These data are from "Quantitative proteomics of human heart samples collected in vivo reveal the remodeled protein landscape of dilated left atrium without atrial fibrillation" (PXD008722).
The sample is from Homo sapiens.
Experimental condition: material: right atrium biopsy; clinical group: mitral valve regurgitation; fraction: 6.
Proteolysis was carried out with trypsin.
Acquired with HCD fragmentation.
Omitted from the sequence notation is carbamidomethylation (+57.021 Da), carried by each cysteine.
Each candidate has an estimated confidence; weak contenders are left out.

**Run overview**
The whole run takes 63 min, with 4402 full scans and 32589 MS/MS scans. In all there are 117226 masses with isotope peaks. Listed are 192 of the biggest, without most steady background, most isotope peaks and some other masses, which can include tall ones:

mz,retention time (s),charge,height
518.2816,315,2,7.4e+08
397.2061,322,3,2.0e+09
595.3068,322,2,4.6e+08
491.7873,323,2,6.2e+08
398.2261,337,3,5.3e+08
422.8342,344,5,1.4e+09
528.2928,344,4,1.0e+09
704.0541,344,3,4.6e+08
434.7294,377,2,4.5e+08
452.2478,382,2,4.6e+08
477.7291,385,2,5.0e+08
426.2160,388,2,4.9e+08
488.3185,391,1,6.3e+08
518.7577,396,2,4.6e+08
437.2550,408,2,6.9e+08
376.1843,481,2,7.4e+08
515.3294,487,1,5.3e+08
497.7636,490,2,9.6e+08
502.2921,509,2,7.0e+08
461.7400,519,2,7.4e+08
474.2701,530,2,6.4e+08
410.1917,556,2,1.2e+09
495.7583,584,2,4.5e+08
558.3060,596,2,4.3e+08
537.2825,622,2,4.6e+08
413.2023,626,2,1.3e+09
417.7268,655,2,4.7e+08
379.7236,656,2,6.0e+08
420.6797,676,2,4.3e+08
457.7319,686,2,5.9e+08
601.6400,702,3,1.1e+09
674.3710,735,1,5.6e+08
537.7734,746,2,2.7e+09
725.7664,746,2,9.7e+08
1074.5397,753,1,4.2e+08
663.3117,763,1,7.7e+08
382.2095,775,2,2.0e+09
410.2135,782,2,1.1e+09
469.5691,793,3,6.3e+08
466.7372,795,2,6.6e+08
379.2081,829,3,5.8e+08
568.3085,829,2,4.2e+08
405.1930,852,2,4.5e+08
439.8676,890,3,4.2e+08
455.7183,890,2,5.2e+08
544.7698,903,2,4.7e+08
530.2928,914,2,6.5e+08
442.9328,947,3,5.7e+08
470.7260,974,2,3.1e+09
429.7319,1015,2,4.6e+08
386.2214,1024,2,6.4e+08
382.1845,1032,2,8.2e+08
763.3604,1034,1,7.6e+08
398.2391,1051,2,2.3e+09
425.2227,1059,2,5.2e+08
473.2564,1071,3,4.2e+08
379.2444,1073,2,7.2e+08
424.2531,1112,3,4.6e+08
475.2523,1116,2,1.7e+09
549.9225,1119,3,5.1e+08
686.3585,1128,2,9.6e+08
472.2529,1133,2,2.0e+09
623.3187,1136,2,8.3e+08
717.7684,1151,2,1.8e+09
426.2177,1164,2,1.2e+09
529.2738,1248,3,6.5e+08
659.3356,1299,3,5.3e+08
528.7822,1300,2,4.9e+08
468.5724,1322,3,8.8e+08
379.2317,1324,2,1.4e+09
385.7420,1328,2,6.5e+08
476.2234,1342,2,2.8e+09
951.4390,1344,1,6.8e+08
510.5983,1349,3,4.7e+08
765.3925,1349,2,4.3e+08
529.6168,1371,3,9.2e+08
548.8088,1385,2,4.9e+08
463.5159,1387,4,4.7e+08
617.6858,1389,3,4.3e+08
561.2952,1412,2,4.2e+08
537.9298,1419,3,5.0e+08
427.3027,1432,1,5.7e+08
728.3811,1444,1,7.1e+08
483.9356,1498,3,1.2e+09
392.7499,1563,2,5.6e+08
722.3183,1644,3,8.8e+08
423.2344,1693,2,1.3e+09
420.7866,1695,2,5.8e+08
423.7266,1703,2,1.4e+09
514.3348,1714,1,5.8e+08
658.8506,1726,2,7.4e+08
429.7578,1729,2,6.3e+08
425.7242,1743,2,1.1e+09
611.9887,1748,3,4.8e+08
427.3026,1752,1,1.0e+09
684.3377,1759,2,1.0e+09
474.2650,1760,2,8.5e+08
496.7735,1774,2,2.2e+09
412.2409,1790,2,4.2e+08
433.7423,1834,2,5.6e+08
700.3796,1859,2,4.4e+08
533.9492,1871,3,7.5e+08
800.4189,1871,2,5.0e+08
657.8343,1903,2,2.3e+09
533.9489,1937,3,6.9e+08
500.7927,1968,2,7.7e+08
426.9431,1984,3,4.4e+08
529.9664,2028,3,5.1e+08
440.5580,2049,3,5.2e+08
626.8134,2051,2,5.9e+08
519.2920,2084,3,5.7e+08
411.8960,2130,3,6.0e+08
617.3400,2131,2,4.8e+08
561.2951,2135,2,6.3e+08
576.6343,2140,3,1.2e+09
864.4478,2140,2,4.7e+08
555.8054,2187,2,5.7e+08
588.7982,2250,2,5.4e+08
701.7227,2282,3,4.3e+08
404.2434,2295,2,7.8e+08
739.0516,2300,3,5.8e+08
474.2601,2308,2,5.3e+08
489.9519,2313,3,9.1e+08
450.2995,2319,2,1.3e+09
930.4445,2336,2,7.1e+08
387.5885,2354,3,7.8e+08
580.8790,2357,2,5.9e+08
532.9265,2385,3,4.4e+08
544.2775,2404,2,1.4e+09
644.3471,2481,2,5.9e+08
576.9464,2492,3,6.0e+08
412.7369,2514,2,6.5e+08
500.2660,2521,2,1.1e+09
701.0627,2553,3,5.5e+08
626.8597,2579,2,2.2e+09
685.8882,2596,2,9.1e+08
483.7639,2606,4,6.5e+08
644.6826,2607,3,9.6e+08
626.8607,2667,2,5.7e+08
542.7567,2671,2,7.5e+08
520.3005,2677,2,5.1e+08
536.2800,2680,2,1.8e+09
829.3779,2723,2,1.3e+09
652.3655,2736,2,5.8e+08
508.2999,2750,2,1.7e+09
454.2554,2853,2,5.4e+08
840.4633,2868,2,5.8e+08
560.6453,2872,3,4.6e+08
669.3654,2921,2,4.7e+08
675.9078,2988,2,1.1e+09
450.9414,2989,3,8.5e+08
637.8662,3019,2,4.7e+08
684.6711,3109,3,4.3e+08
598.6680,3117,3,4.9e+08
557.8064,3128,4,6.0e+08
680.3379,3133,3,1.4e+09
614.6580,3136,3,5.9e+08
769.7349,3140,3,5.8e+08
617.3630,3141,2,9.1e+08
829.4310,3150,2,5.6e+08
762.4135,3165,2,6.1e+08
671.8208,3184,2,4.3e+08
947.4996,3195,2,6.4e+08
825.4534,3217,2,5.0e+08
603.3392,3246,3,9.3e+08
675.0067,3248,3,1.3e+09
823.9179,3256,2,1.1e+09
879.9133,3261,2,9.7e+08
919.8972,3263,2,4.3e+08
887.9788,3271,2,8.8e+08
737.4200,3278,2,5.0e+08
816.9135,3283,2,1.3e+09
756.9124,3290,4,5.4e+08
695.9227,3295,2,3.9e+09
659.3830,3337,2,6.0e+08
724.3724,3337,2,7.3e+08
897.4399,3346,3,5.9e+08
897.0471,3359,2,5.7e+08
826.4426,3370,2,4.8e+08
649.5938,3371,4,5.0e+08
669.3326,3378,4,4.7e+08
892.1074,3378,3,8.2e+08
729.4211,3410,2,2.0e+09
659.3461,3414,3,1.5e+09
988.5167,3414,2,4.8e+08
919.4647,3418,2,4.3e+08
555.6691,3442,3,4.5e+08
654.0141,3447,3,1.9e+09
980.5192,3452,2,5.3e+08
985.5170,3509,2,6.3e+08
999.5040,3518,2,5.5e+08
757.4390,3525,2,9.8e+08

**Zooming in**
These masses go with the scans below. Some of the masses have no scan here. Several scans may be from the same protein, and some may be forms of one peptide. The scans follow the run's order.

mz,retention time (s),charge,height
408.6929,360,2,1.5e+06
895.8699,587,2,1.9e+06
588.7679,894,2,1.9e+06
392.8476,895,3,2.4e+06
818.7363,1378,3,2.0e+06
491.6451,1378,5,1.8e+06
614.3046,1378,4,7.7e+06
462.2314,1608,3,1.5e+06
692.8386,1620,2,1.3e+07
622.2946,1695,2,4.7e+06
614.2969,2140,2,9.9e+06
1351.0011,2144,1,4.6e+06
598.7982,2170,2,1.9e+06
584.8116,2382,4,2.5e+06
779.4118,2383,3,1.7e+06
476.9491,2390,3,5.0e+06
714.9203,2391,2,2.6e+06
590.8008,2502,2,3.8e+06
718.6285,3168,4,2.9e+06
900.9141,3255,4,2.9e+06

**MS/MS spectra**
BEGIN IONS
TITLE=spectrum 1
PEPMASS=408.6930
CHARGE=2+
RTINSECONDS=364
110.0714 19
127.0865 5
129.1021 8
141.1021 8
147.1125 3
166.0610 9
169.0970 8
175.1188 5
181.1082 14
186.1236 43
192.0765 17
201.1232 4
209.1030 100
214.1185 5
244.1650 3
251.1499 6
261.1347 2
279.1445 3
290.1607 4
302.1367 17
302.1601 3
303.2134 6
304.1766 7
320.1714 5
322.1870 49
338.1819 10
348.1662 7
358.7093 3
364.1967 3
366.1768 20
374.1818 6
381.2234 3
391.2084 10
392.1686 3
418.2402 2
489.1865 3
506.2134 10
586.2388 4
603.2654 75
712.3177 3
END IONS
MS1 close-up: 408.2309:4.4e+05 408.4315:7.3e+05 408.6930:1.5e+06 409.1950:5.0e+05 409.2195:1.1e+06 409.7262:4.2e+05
Rank 1: NVPNCGR
Confidence: good, 95%
Peak assignments: 175.1188 [y1]; 392.1686 [y3]; 506.2134 [y4]; 603.2654 [y5]; 302.1367 [y5^2]; 214.1185 [b2]; 489.1865 [y4-NH3]; 586.2388 [y5-NH3]; 186.1236 [a2]

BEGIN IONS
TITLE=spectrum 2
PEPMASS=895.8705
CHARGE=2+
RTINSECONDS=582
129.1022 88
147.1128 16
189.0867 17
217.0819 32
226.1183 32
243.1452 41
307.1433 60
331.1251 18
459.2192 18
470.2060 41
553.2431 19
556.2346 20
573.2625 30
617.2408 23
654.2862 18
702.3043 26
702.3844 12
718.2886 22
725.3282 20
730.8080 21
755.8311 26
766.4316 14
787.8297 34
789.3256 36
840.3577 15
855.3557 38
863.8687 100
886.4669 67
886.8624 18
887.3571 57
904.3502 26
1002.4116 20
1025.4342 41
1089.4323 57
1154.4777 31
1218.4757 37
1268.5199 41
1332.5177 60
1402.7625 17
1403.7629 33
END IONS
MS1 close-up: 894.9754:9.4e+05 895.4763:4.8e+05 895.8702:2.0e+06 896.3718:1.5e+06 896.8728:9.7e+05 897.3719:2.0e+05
Rank 1: SENKNEGQDATM[+15.9949]YCK
Confidence: firm, 99%
Peak assignments: 147.1128 [y1]; 307.1433 [y2]; 470.2060 [y3]; 617.2408 [y4]; 718.2886 [y5]; 789.3256 [y6]; 904.3502 [y7]; 1089.4323 [y9]; 1218.4757 [y10]; 1332.5177 [y11]; 730.8080 [y12^2]; 787.8297 [y13^2]; 217.0819 [b2]; 331.1251 [b3]; 459.2192 [b4]; 573.2625 [b5]; 702.3043 [b6]; 1002.4116 [b9]; 129.1022 [y1-H2O]; 553.2431 [y4-CH4SO]; 654.2862 [y5-CH4SO]; 725.3282 [y6-CH4SO]; 840.3577 [y7-CH4SO]; 1025.4342 [y9-CH4SO]; 1154.4777 [y10-CH4SO]; 1268.5199 [y11-CH4SO]; 755.8311 [y13-CH4SO^2]; 556.2346 [b5-NH3]; 189.0867 [a2]; 863.8687 [precursor-CH4SO^2]; 886.8624 [precursor-H2O^2]; 887.3571 [precursor-NH3^2]; 243.1452 [internal-NK]

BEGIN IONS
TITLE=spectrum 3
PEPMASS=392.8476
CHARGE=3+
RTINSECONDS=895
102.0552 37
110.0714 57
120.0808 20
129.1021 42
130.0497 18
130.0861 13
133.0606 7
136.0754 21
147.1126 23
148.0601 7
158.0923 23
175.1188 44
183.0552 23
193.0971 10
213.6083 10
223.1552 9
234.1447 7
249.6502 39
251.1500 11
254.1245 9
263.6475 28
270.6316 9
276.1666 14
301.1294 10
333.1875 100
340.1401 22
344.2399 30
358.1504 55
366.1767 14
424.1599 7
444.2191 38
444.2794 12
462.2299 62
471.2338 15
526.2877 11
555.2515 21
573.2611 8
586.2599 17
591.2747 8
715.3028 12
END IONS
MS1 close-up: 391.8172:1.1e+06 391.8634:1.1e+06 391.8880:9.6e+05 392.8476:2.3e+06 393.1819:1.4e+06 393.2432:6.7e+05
Rank 1: GYHLN[+0.9840]EEGTR
Confidence: firm, 99%
Peak assignments: 175.1188 [y1]; 276.1666 [y2]; 333.1875 [y3]; 462.2299 [y4]; 591.2747 [y5]; 358.1504 [b3]; 471.2338 [b4]; 586.2599 [b5]; 715.3028 [b6]; 158.0923 [y1-NH3]; 444.2191 [y4-H2O]; 573.2611 [y5-H2O]; 340.1401 [b3-H2O]; 193.0971 [a2]; 223.1552 [internal-HL-CO]; 251.1500 [internal-HL]; 301.1294 [internal-YH]; 366.1767 [internal-HLN[+0.9840]]; 102.0552 [imm(E)]; 110.0714 [imm(H)]; 136.0754 [imm(Y)]

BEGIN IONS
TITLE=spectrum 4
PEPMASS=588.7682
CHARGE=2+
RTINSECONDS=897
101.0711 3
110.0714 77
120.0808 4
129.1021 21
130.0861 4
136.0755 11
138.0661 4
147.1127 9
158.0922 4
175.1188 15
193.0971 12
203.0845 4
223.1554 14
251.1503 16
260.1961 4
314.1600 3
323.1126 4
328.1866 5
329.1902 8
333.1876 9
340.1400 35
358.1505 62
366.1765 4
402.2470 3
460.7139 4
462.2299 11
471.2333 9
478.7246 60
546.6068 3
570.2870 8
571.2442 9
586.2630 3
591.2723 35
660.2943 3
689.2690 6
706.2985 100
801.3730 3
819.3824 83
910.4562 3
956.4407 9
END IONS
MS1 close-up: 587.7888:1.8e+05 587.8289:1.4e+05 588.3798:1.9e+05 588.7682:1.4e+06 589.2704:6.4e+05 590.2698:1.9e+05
The same neutral mass as scan 3, in a different charge state and at about the same time. Shared peaks include that scan's b3, b4, b5, y1, y3, y4 and y5.
Rank 1: GYHLN[+0.9840]EEGTR
Confidence: firm, 99%
Peak assignments: 175.1188 [y1]; 333.1876 [y3]; 462.2299 [y4]; 591.2723 [y5]; 706.2985 [y6]; 819.3824 [y7]; 956.4407 [y8]; 478.7246 [y8^2]; 358.1505 [b3]; 471.2333 [b4]; 586.2630 [b5]; 158.0922 [y1-NH3]; 689.2690 [y6-NH3]; 801.3730 [y7-H2O]; 340.1400 [b3-H2O]; 193.0971 [a2]; 223.1554 [internal-HL-CO]; 251.1503 [internal-HL]; 366.1765 [internal-HLN[+0.9840]]; 110.0714 [imm(H)]; 136.0755 [imm(Y)]

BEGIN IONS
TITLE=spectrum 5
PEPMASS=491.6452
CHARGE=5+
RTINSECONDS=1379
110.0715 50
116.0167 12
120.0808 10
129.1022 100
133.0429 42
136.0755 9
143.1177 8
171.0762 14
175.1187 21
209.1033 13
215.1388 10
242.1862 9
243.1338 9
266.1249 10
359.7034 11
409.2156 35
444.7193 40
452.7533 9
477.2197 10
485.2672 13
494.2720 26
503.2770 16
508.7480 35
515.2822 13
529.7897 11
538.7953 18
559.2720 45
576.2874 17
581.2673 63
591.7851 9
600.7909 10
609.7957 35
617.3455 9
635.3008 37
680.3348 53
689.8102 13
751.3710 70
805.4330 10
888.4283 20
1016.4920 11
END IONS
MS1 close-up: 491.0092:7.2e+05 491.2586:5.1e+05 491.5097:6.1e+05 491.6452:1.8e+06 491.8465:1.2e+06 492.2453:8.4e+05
Rank 1: LKGPNHAVSTACTTGAHAVGDSFR
Confidence: firm, 98%
Peak assignments: 175.1187 [y1]; 409.2156 [y3]; 581.2673 [y5]; 680.3348 [y6]; 751.3710 [y7]; 888.4283 [y8]; 444.7193 [y8^2]; 1016.4920 [y10]; 508.7480 [y10^2]; 559.2720 [y11^2]; 609.7957 [y12^2]; 689.8102 [y13^2]; 242.1862 [b2]; 359.7034 [b7^2]; 452.7533 [b9^2]; 503.2770 [b10^2]; 538.7953 [b11^2]; 600.7909 [y12-H2O^2]; 494.2720 [b10-H2O^2]; 529.7897 [b11-H2O^2]; 209.1033 [internal-HA]; 266.1249 [internal-GAH]; 110.0715 [imm(H)]; 120.0808 [imm(F)]; 133.0429 [imm(C(cam))]

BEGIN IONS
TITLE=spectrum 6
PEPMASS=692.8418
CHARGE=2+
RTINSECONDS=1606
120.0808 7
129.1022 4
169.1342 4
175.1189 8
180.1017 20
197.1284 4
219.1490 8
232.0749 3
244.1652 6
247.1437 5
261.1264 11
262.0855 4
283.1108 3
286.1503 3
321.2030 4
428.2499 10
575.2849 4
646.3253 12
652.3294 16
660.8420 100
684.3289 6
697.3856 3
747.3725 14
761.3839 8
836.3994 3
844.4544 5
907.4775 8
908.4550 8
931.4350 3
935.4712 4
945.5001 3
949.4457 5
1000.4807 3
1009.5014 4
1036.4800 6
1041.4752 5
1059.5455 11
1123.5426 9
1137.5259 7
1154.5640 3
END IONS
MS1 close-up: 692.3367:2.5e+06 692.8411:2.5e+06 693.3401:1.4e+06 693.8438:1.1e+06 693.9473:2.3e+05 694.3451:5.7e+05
Rank 1: RFW[+31.9898]NSIVM[+15.9949]QR
Confidence: speculative, 35%
Could also be: something unlisted - fair, 65%
Peak assignments: 175.1189 [y1]; 836.3994 [b6]; 935.4712 [b7]; 286.1503 [y2-NH3]; 907.4775 [a7]; 660.8420 [precursor-CH4SO^2]; 684.3289 [precursor-NH3^2]; 120.0808 [imm(F)]

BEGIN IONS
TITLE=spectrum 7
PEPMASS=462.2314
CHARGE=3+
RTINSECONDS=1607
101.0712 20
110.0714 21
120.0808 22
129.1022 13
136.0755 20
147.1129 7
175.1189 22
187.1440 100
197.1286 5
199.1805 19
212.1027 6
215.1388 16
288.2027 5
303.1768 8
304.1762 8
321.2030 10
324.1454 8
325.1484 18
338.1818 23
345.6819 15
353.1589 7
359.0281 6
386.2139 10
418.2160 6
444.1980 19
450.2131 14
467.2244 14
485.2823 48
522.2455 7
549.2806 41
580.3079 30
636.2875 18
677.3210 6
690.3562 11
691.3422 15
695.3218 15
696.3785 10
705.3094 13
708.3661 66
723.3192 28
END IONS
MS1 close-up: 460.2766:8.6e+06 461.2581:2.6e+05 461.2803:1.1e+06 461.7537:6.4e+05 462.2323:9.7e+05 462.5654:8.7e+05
Rank 1: RFW[+31.9898]NSIVM[+15.9949]QR
Confidence: good, 90%
Peak assignments: 175.1189 [y1]; 303.1768 [y2]; 450.2131 [y3]; 549.2806 [y4]; 304.1762 [b2]; 522.2455 [b3]; 636.2875 [b4]; 723.3192 [b5]; 386.2139 [y3-CH4SO]; 485.2823 [y4-CH4SO]; 705.3094 [b5-H2O]; 353.1589 [b5-H2O^2]; 695.3218 [a5]; 101.0712 [imm(Q)]; 120.0808 [imm(F)]

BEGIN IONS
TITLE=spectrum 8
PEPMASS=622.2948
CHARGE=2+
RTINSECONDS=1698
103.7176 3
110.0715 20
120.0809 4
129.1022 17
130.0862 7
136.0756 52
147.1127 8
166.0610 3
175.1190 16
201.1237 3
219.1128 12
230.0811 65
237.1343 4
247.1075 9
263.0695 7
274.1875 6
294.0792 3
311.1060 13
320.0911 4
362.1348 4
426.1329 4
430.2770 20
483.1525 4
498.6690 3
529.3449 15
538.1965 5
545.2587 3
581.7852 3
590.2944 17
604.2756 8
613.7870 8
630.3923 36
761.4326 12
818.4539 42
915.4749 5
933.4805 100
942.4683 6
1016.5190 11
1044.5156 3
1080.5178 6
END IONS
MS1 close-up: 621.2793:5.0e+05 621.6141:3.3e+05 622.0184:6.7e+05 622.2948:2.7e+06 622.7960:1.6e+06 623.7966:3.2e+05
Rank 1: YM[+15.9949]DGMTVGVVR
Confidence: firm, 99%
Peak assignments: 175.1190 [y1]; 274.1875 [y2]; 430.2770 [y4]; 529.3449 [y5]; 630.3923 [y6]; 761.4326 [y7]; 818.4539 [y8]; 933.4805 [y9]; 1080.5178 [y10]; 311.1060 [b2]; 426.1329 [b3]; 483.1525 [b4]; 915.4749 [y9-H2O]; 1016.5190 [y10-CH4SO]; 247.1075 [b2-CH4SO]; 362.1348 [b3-CH4SO]; 590.2944 [precursor-CH4SO^2]; 201.1237 [internal-TV]; 263.0695 [internal-M[+15.9949]D]; 320.0911 [internal-M[+15.9949]DG]; 136.0756 [imm(Y)]

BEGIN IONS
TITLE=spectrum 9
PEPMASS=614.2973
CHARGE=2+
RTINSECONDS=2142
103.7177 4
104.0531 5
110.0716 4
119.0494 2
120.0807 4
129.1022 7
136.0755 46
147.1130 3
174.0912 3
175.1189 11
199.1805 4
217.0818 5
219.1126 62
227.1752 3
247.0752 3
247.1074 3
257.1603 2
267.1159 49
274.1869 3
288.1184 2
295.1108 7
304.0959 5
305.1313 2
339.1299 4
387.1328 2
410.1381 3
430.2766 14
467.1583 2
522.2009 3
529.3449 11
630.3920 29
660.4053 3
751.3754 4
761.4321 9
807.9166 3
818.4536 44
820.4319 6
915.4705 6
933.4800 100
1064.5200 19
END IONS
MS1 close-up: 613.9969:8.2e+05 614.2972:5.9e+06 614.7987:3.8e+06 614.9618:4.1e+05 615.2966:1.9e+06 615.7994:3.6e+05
Compared with scan 8, this peptide measures about 16.00 Da lighter. Recurring here: that scan's y1, y2, y4, y5, y6, y7, y8 and y9. Shifted by that mass: that scan's b2 to 295.1108, b3 to 410.1381, b4 to 467.1583, y10 to 1064.5200.
Rank 1: YMDGMTVGVVR
Confidence: firm, 99%
Peak assignments: 175.1189 [y1]; 274.1869 [y2]; 430.2766 [y4]; 529.3449 [y5]; 630.3920 [y6]; 761.4321 [y7]; 818.4536 [y8]; 933.4800 [y9]; 1064.5200 [y10]; 295.1108 [b2]; 410.1381 [b3]; 467.1583 [b4]; 257.1603 [y2-NH3]; 915.4705 [y9-H2O]; 267.1159 [a2]; 247.0752 [internal-MD]; 304.0959 [internal-MDG]; 104.0531 [imm(M)]; 136.0755 [imm(Y)]

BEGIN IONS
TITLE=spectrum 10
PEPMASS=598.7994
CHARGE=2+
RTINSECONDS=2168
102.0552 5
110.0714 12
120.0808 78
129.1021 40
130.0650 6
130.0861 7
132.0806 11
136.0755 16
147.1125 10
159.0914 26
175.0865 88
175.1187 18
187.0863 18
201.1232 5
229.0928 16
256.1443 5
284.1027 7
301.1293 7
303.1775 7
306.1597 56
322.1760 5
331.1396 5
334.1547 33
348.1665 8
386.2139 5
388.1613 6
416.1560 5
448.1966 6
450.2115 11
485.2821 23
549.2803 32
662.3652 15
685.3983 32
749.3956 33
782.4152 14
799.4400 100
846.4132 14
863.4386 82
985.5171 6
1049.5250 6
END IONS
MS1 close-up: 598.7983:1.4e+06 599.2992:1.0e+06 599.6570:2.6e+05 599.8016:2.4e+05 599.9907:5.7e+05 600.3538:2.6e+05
Relative to scan 7, the neutral mass is about 188.09 Da lighter. The peaks in common include scan 7's y1, y2, y3 and y4. Moved by the same mass: scan 7's b3 to 334.1547 (b2 here), b4 to 448.1966 (b3 here).
Rank 1: FWNSIVM[+15.9949]QR
Confidence: firm, 99%
Peak assignments: 175.1187 [y1]; 303.1775 [y2]; 450.2115 [y3]; 549.2803 [y4]; 662.3652 [y5]; 749.3956 [y6]; 863.4386 [y7]; 1049.5250 [y8]; 334.1547 [b2]; 448.1966 [b3]; 386.2139 [y3-CH4SO]; 485.2821 [y4-CH4SO]; 685.3983 [y6-CH4SO]; 799.4400 [y7-CH4SO]; 846.4132 [y7-NH3]; 985.5171 [y8-CH4SO]; 306.1597 [a2]; 201.1232 [internal-SI]; 301.1293 [internal-WN]; 388.1613 [internal-WNS]; 120.0808 [imm(F)]; 159.0914 [imm(W)]

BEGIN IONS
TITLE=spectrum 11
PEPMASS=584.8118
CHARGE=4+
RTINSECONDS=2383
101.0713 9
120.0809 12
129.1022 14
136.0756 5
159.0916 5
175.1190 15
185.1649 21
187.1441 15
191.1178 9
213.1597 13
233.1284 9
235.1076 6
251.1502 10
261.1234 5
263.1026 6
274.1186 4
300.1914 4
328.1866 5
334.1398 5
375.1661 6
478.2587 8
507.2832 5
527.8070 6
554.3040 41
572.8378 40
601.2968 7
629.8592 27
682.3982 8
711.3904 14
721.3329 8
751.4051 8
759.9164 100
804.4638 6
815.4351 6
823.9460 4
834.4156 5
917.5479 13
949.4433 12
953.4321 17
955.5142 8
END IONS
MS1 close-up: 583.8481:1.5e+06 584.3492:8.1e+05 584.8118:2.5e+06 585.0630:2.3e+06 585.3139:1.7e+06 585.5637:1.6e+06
Rank 1: IVDFGSAQPYNPQALRPLGHR
Confidence: good, 90%
Peak assignments: 175.1190 [y1]; 572.8378 [y10^2]; 629.8592 [y11^2]; 711.3904 [y12^2]; 759.9164 [y13^2]; 823.9460 [y14^2]; 213.1597 [b2]; 328.1866 [b3]; 751.4051 [y13-NH3^2]; 815.4351 [y14-NH3^2]; 601.2968 [b6-H2O]; 185.1649 [a2]; 300.1914 [a3]; 233.1284 [internal-PY-CO]; 235.1076 [internal-DF-CO]; 261.1234 [internal-PY]; 263.1026 [internal-DF]; 375.1661 [internal-PYN]; 101.0713 [imm(Q)]; 120.0809 [imm(F)]; 136.0756 [imm(Y)]

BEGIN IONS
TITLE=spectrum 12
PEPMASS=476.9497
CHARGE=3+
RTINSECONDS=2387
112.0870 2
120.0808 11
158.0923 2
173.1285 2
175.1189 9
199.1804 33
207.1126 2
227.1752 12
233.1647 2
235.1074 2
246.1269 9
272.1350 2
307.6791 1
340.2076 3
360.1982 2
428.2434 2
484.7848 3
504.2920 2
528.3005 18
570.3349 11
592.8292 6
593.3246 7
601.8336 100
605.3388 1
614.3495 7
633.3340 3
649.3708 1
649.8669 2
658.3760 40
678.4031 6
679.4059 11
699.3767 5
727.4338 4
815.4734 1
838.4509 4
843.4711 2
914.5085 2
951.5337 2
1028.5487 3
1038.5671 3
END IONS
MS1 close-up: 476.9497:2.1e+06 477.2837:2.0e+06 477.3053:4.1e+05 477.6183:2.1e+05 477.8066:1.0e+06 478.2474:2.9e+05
Rank 1: ILFSIREPIANR
Confidence: firm, 99%
Peak assignments: 175.1189 [y1]; 360.1982 [y3]; 570.3349 [y5]; 699.3767 [y6]; 428.2434 [y7^2]; 484.7848 [y8^2]; 528.3005 [y9^2]; 601.8336 [y10^2]; 658.3760 [y11^2]; 227.1752 [b2]; 158.0923 [y1-NH3]; 272.1350 [y2-NH3]; 838.4509 [y7-NH3]; 951.5337 [y8-NH3]; 1038.5671 [y9-NH3]; 592.8292 [y10-H2O^2]; 593.3246 [y10-NH3^2]; 649.3708 [y11-H2O^2]; 649.8669 [y11-NH3^2]; 199.1804 [a2]; 207.1126 [internal-FS-CO]; 235.1074 [internal-FS]; 504.2920 [internal-FSIR]; 112.0870 [imm(R-NH3)]; 120.0808 [imm(F)]

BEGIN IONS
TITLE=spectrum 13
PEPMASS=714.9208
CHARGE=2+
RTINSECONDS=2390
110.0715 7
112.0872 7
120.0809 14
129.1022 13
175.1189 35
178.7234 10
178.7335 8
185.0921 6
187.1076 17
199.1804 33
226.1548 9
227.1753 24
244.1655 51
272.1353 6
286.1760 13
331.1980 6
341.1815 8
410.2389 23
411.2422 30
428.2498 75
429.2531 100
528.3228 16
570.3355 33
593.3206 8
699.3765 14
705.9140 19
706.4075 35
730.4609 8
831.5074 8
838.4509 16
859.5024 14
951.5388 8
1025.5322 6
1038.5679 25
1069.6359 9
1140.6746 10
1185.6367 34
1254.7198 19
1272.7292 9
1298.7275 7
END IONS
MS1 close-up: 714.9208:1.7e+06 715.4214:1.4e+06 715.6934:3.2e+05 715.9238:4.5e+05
The same neutral mass as scan 12, in a different charge state and at about the same time. The peaks in common include scan 12's b2, y1, y5 and y6.
Rank 1: ILFSIREPIANR
Confidence: firm, 99%
Peak assignments: 175.1189 [y1]; 570.3355 [y5]; 699.3765 [y6]; 227.1753 [b2]; 730.4609 [b6]; 859.5024 [b7]; 1069.6359 [b9]; 1140.6746 [b10]; 1254.7198 [b11]; 272.1353 [y2-NH3]; 838.4509 [y7-NH3]; 951.5388 [y8-NH3]; 1038.5679 [y9-NH3]; 1185.6367 [y10-NH3]; 593.3206 [y10-NH3^2]; 1298.7275 [y11-NH3]; 199.1804 [a2]; 831.5074 [a7]; 705.9140 [precursor-H2O^2]; 706.4075 [precursor-NH3^2]; 112.0872 [imm(R-NH3)]; 120.0809 [imm(F)]

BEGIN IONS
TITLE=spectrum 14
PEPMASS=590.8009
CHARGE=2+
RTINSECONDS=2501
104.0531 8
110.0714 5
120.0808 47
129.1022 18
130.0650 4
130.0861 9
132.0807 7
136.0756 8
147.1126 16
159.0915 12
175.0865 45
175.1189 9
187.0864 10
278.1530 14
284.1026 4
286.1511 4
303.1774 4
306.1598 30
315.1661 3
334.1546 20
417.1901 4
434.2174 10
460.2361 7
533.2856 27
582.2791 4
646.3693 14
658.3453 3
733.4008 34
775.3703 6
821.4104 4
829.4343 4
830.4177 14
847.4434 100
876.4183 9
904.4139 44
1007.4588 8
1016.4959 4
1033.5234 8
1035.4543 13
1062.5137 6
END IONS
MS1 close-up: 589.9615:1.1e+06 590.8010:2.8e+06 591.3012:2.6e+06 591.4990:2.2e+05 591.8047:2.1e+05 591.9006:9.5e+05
Relative to scan 10, this peptide measures about 16.00 Da lighter. Recurring here: that scan's b2, y1 and y2. Moved by the same mass: scan 10's y3 to 434.2174, y4 to 533.2856, y5 to 646.3693, y6 to 733.4008, y7 to 847.4434.
Rank 1: FWNSIVMQR
Confidence: firm, 99%
Peak assignments: 175.1189 [y1]; 303.1774 [y2]; 434.2174 [y3]; 533.2856 [y4]; 646.3693 [y5]; 733.4008 [y6]; 847.4434 [y7]; 1033.5234 [y8]; 334.1546 [b2]; 286.1511 [y2-NH3]; 417.1901 [y3-NH3]; 829.4343 [y7-H2O]; 830.4177 [y7-NH3]; 1016.4959 [y8-NH3]; 306.1598 [a2]; 315.1661 [internal-NSI]; 104.0531 [imm(M)]; 120.0808 [imm(F)]; 159.0915 [imm(W)]

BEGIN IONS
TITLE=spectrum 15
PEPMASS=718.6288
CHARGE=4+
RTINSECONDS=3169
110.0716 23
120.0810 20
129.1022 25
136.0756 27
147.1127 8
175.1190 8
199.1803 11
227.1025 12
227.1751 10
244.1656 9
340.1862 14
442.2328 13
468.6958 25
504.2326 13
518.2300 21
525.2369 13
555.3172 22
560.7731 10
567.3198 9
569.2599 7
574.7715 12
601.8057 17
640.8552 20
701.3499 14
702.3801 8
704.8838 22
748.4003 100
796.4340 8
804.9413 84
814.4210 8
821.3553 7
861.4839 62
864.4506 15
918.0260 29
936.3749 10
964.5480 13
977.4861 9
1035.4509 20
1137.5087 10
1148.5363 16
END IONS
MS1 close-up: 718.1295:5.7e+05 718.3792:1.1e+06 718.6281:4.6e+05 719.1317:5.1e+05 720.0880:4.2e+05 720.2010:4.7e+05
Rank 1: HKYNYDDVLLLSQFIRPHGGMLPR with an M+2 precursor
Confidence: firm, 99%
Peak assignments: 175.1190 [y1]; 864.4506 [y8]; 567.3198 [y10^2]; 640.8552 [y11^2]; 704.8838 [y12^2]; 748.4003 [y13^2]; 804.9413 [y14^2]; 861.4839 [y15^2]; 918.0260 [y16^2]; 814.4210 [y21^3]; 821.3553 [b6]; 936.3749 [b7]; 468.6958 [b7^2]; 1035.4509 [b8]; 518.2300 [b8^2]; 1148.5363 [b9]; 574.7715 [b9^2]; 796.4340 [y14-NH3^2]; 199.1803 [internal-LL-CO]; 227.1751 [internal-LL]; 110.0716 [imm(H)]; 120.0810 [imm(F)]; 136.0756 [imm(Y)]

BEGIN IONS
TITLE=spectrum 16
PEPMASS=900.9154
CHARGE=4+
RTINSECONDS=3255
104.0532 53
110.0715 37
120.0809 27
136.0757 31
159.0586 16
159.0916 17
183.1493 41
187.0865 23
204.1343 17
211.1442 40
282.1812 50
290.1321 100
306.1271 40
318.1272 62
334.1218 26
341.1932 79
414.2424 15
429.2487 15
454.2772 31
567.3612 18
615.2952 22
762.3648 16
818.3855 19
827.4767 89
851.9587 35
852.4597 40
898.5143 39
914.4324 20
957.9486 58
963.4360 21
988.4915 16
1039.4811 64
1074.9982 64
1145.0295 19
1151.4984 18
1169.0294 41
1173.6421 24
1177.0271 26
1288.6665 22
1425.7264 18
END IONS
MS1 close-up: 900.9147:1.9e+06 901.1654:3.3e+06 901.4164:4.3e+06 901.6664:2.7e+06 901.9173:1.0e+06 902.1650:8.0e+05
Rank 1: M[+15.9949]WPLAFGSGMGLGMAYSNCQHDFQAPYLLHGK
Confidence: firm, 99%
Peak assignments: 204.1343 [y2]; 341.1932 [y3]; 454.2772 [y4]; 567.3612 [y5]; 827.4767 [y7]; 414.2424 [y7^2]; 898.5143 [y8]; 1173.6421 [y10]; 1288.6665 [y11]; 1425.7264 [y12]; 914.4324 [y15^2]; 957.9486 [y16^2]; 1039.4811 [y17^2]; 1074.9982 [y18^2]; 1169.0294 [y20^2]; 334.1218 [b2]; 615.2952 [b5]; 762.3648 [b6]; 963.4360 [b9]; 1151.4984 [b11]; 306.1271 [a2]; 183.1493 [internal-PL-CO]; 211.1442 [internal-PL]; 282.1812 [internal-PLA]; 429.2487 [internal-PLAF]; 104.0532 [imm(M)]; 110.0715 [imm(H)]; 120.0809 [imm(F)]; 136.0757 [imm(Y)]; 159.0916 [imm(W)]

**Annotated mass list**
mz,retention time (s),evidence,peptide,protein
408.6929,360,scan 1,NVPNCGR,FBLN1
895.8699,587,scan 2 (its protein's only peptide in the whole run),SENKNEGQDATM[+15.9949]YCK,NPTN (rests on one peptide)
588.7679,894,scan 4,GYHLN[+0.9840]EEGTR,FBLN1
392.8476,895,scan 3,GYHLN[+0.9840]EEGTR,FBLN1
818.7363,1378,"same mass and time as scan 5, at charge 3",LKGPNHAVSTACTTGAHAVGDSFR,OXSM
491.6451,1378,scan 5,LKGPNHAVSTACTTGAHAVGDSFR,OXSM
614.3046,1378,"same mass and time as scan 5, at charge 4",LKGPNHAVSTACTTGAHAVGDSFR,OXSM
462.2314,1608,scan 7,RFW[+31.9898]NSIVM[+15.9949]QR,CHCHD7
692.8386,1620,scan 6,RFW[+31.9898]NSIVM[+15.9949]QR (only a guess),"CHCHD7, if the peptide is right"
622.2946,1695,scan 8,YM[+15.9949]DGMTVGVVR,FBLN1
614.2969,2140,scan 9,YMDGMTVGVVR,FBLN1
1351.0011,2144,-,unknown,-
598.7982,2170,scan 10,FWNSIVM[+15.9949]QR,CHCHD7
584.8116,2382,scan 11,IVDFGSAQPYNPQALRPLGHR,SPEG
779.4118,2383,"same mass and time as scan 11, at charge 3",IVDFGSAQPYNPQALRPLGHR,SPEG
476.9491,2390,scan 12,ILFSIREPIANR,NADK2
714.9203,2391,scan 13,ILFSIREPIANR,NADK2
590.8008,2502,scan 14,FWNSIVMQR,CHCHD7
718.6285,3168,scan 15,HKYNYDDVLLLSQFIRPHGGMLPR with an M+2 precursor,MRPS18A
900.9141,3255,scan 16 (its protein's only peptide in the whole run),M[+15.9949]WPLAFGSGMGLGMAYSNCQHDFQAPYLLHGK,MICOS10 (rests on one peptide)

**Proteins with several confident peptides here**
- Scans 1, 3, 4, 8 and 9: 3 peptides of Fibulin-1 (FBLN1, P23142). These scans cover residues 337-353 and 651-661 of its 703 residues.
- Scans 7, 10 and 14: 2 peptides of Coiled-coil-helix-coiled-coil-helix domain-containing protein 7 (CHCHD7, Q9BUK0). These scans cover residues 49-58 of its 85 residues. Scan 6 may belong here too.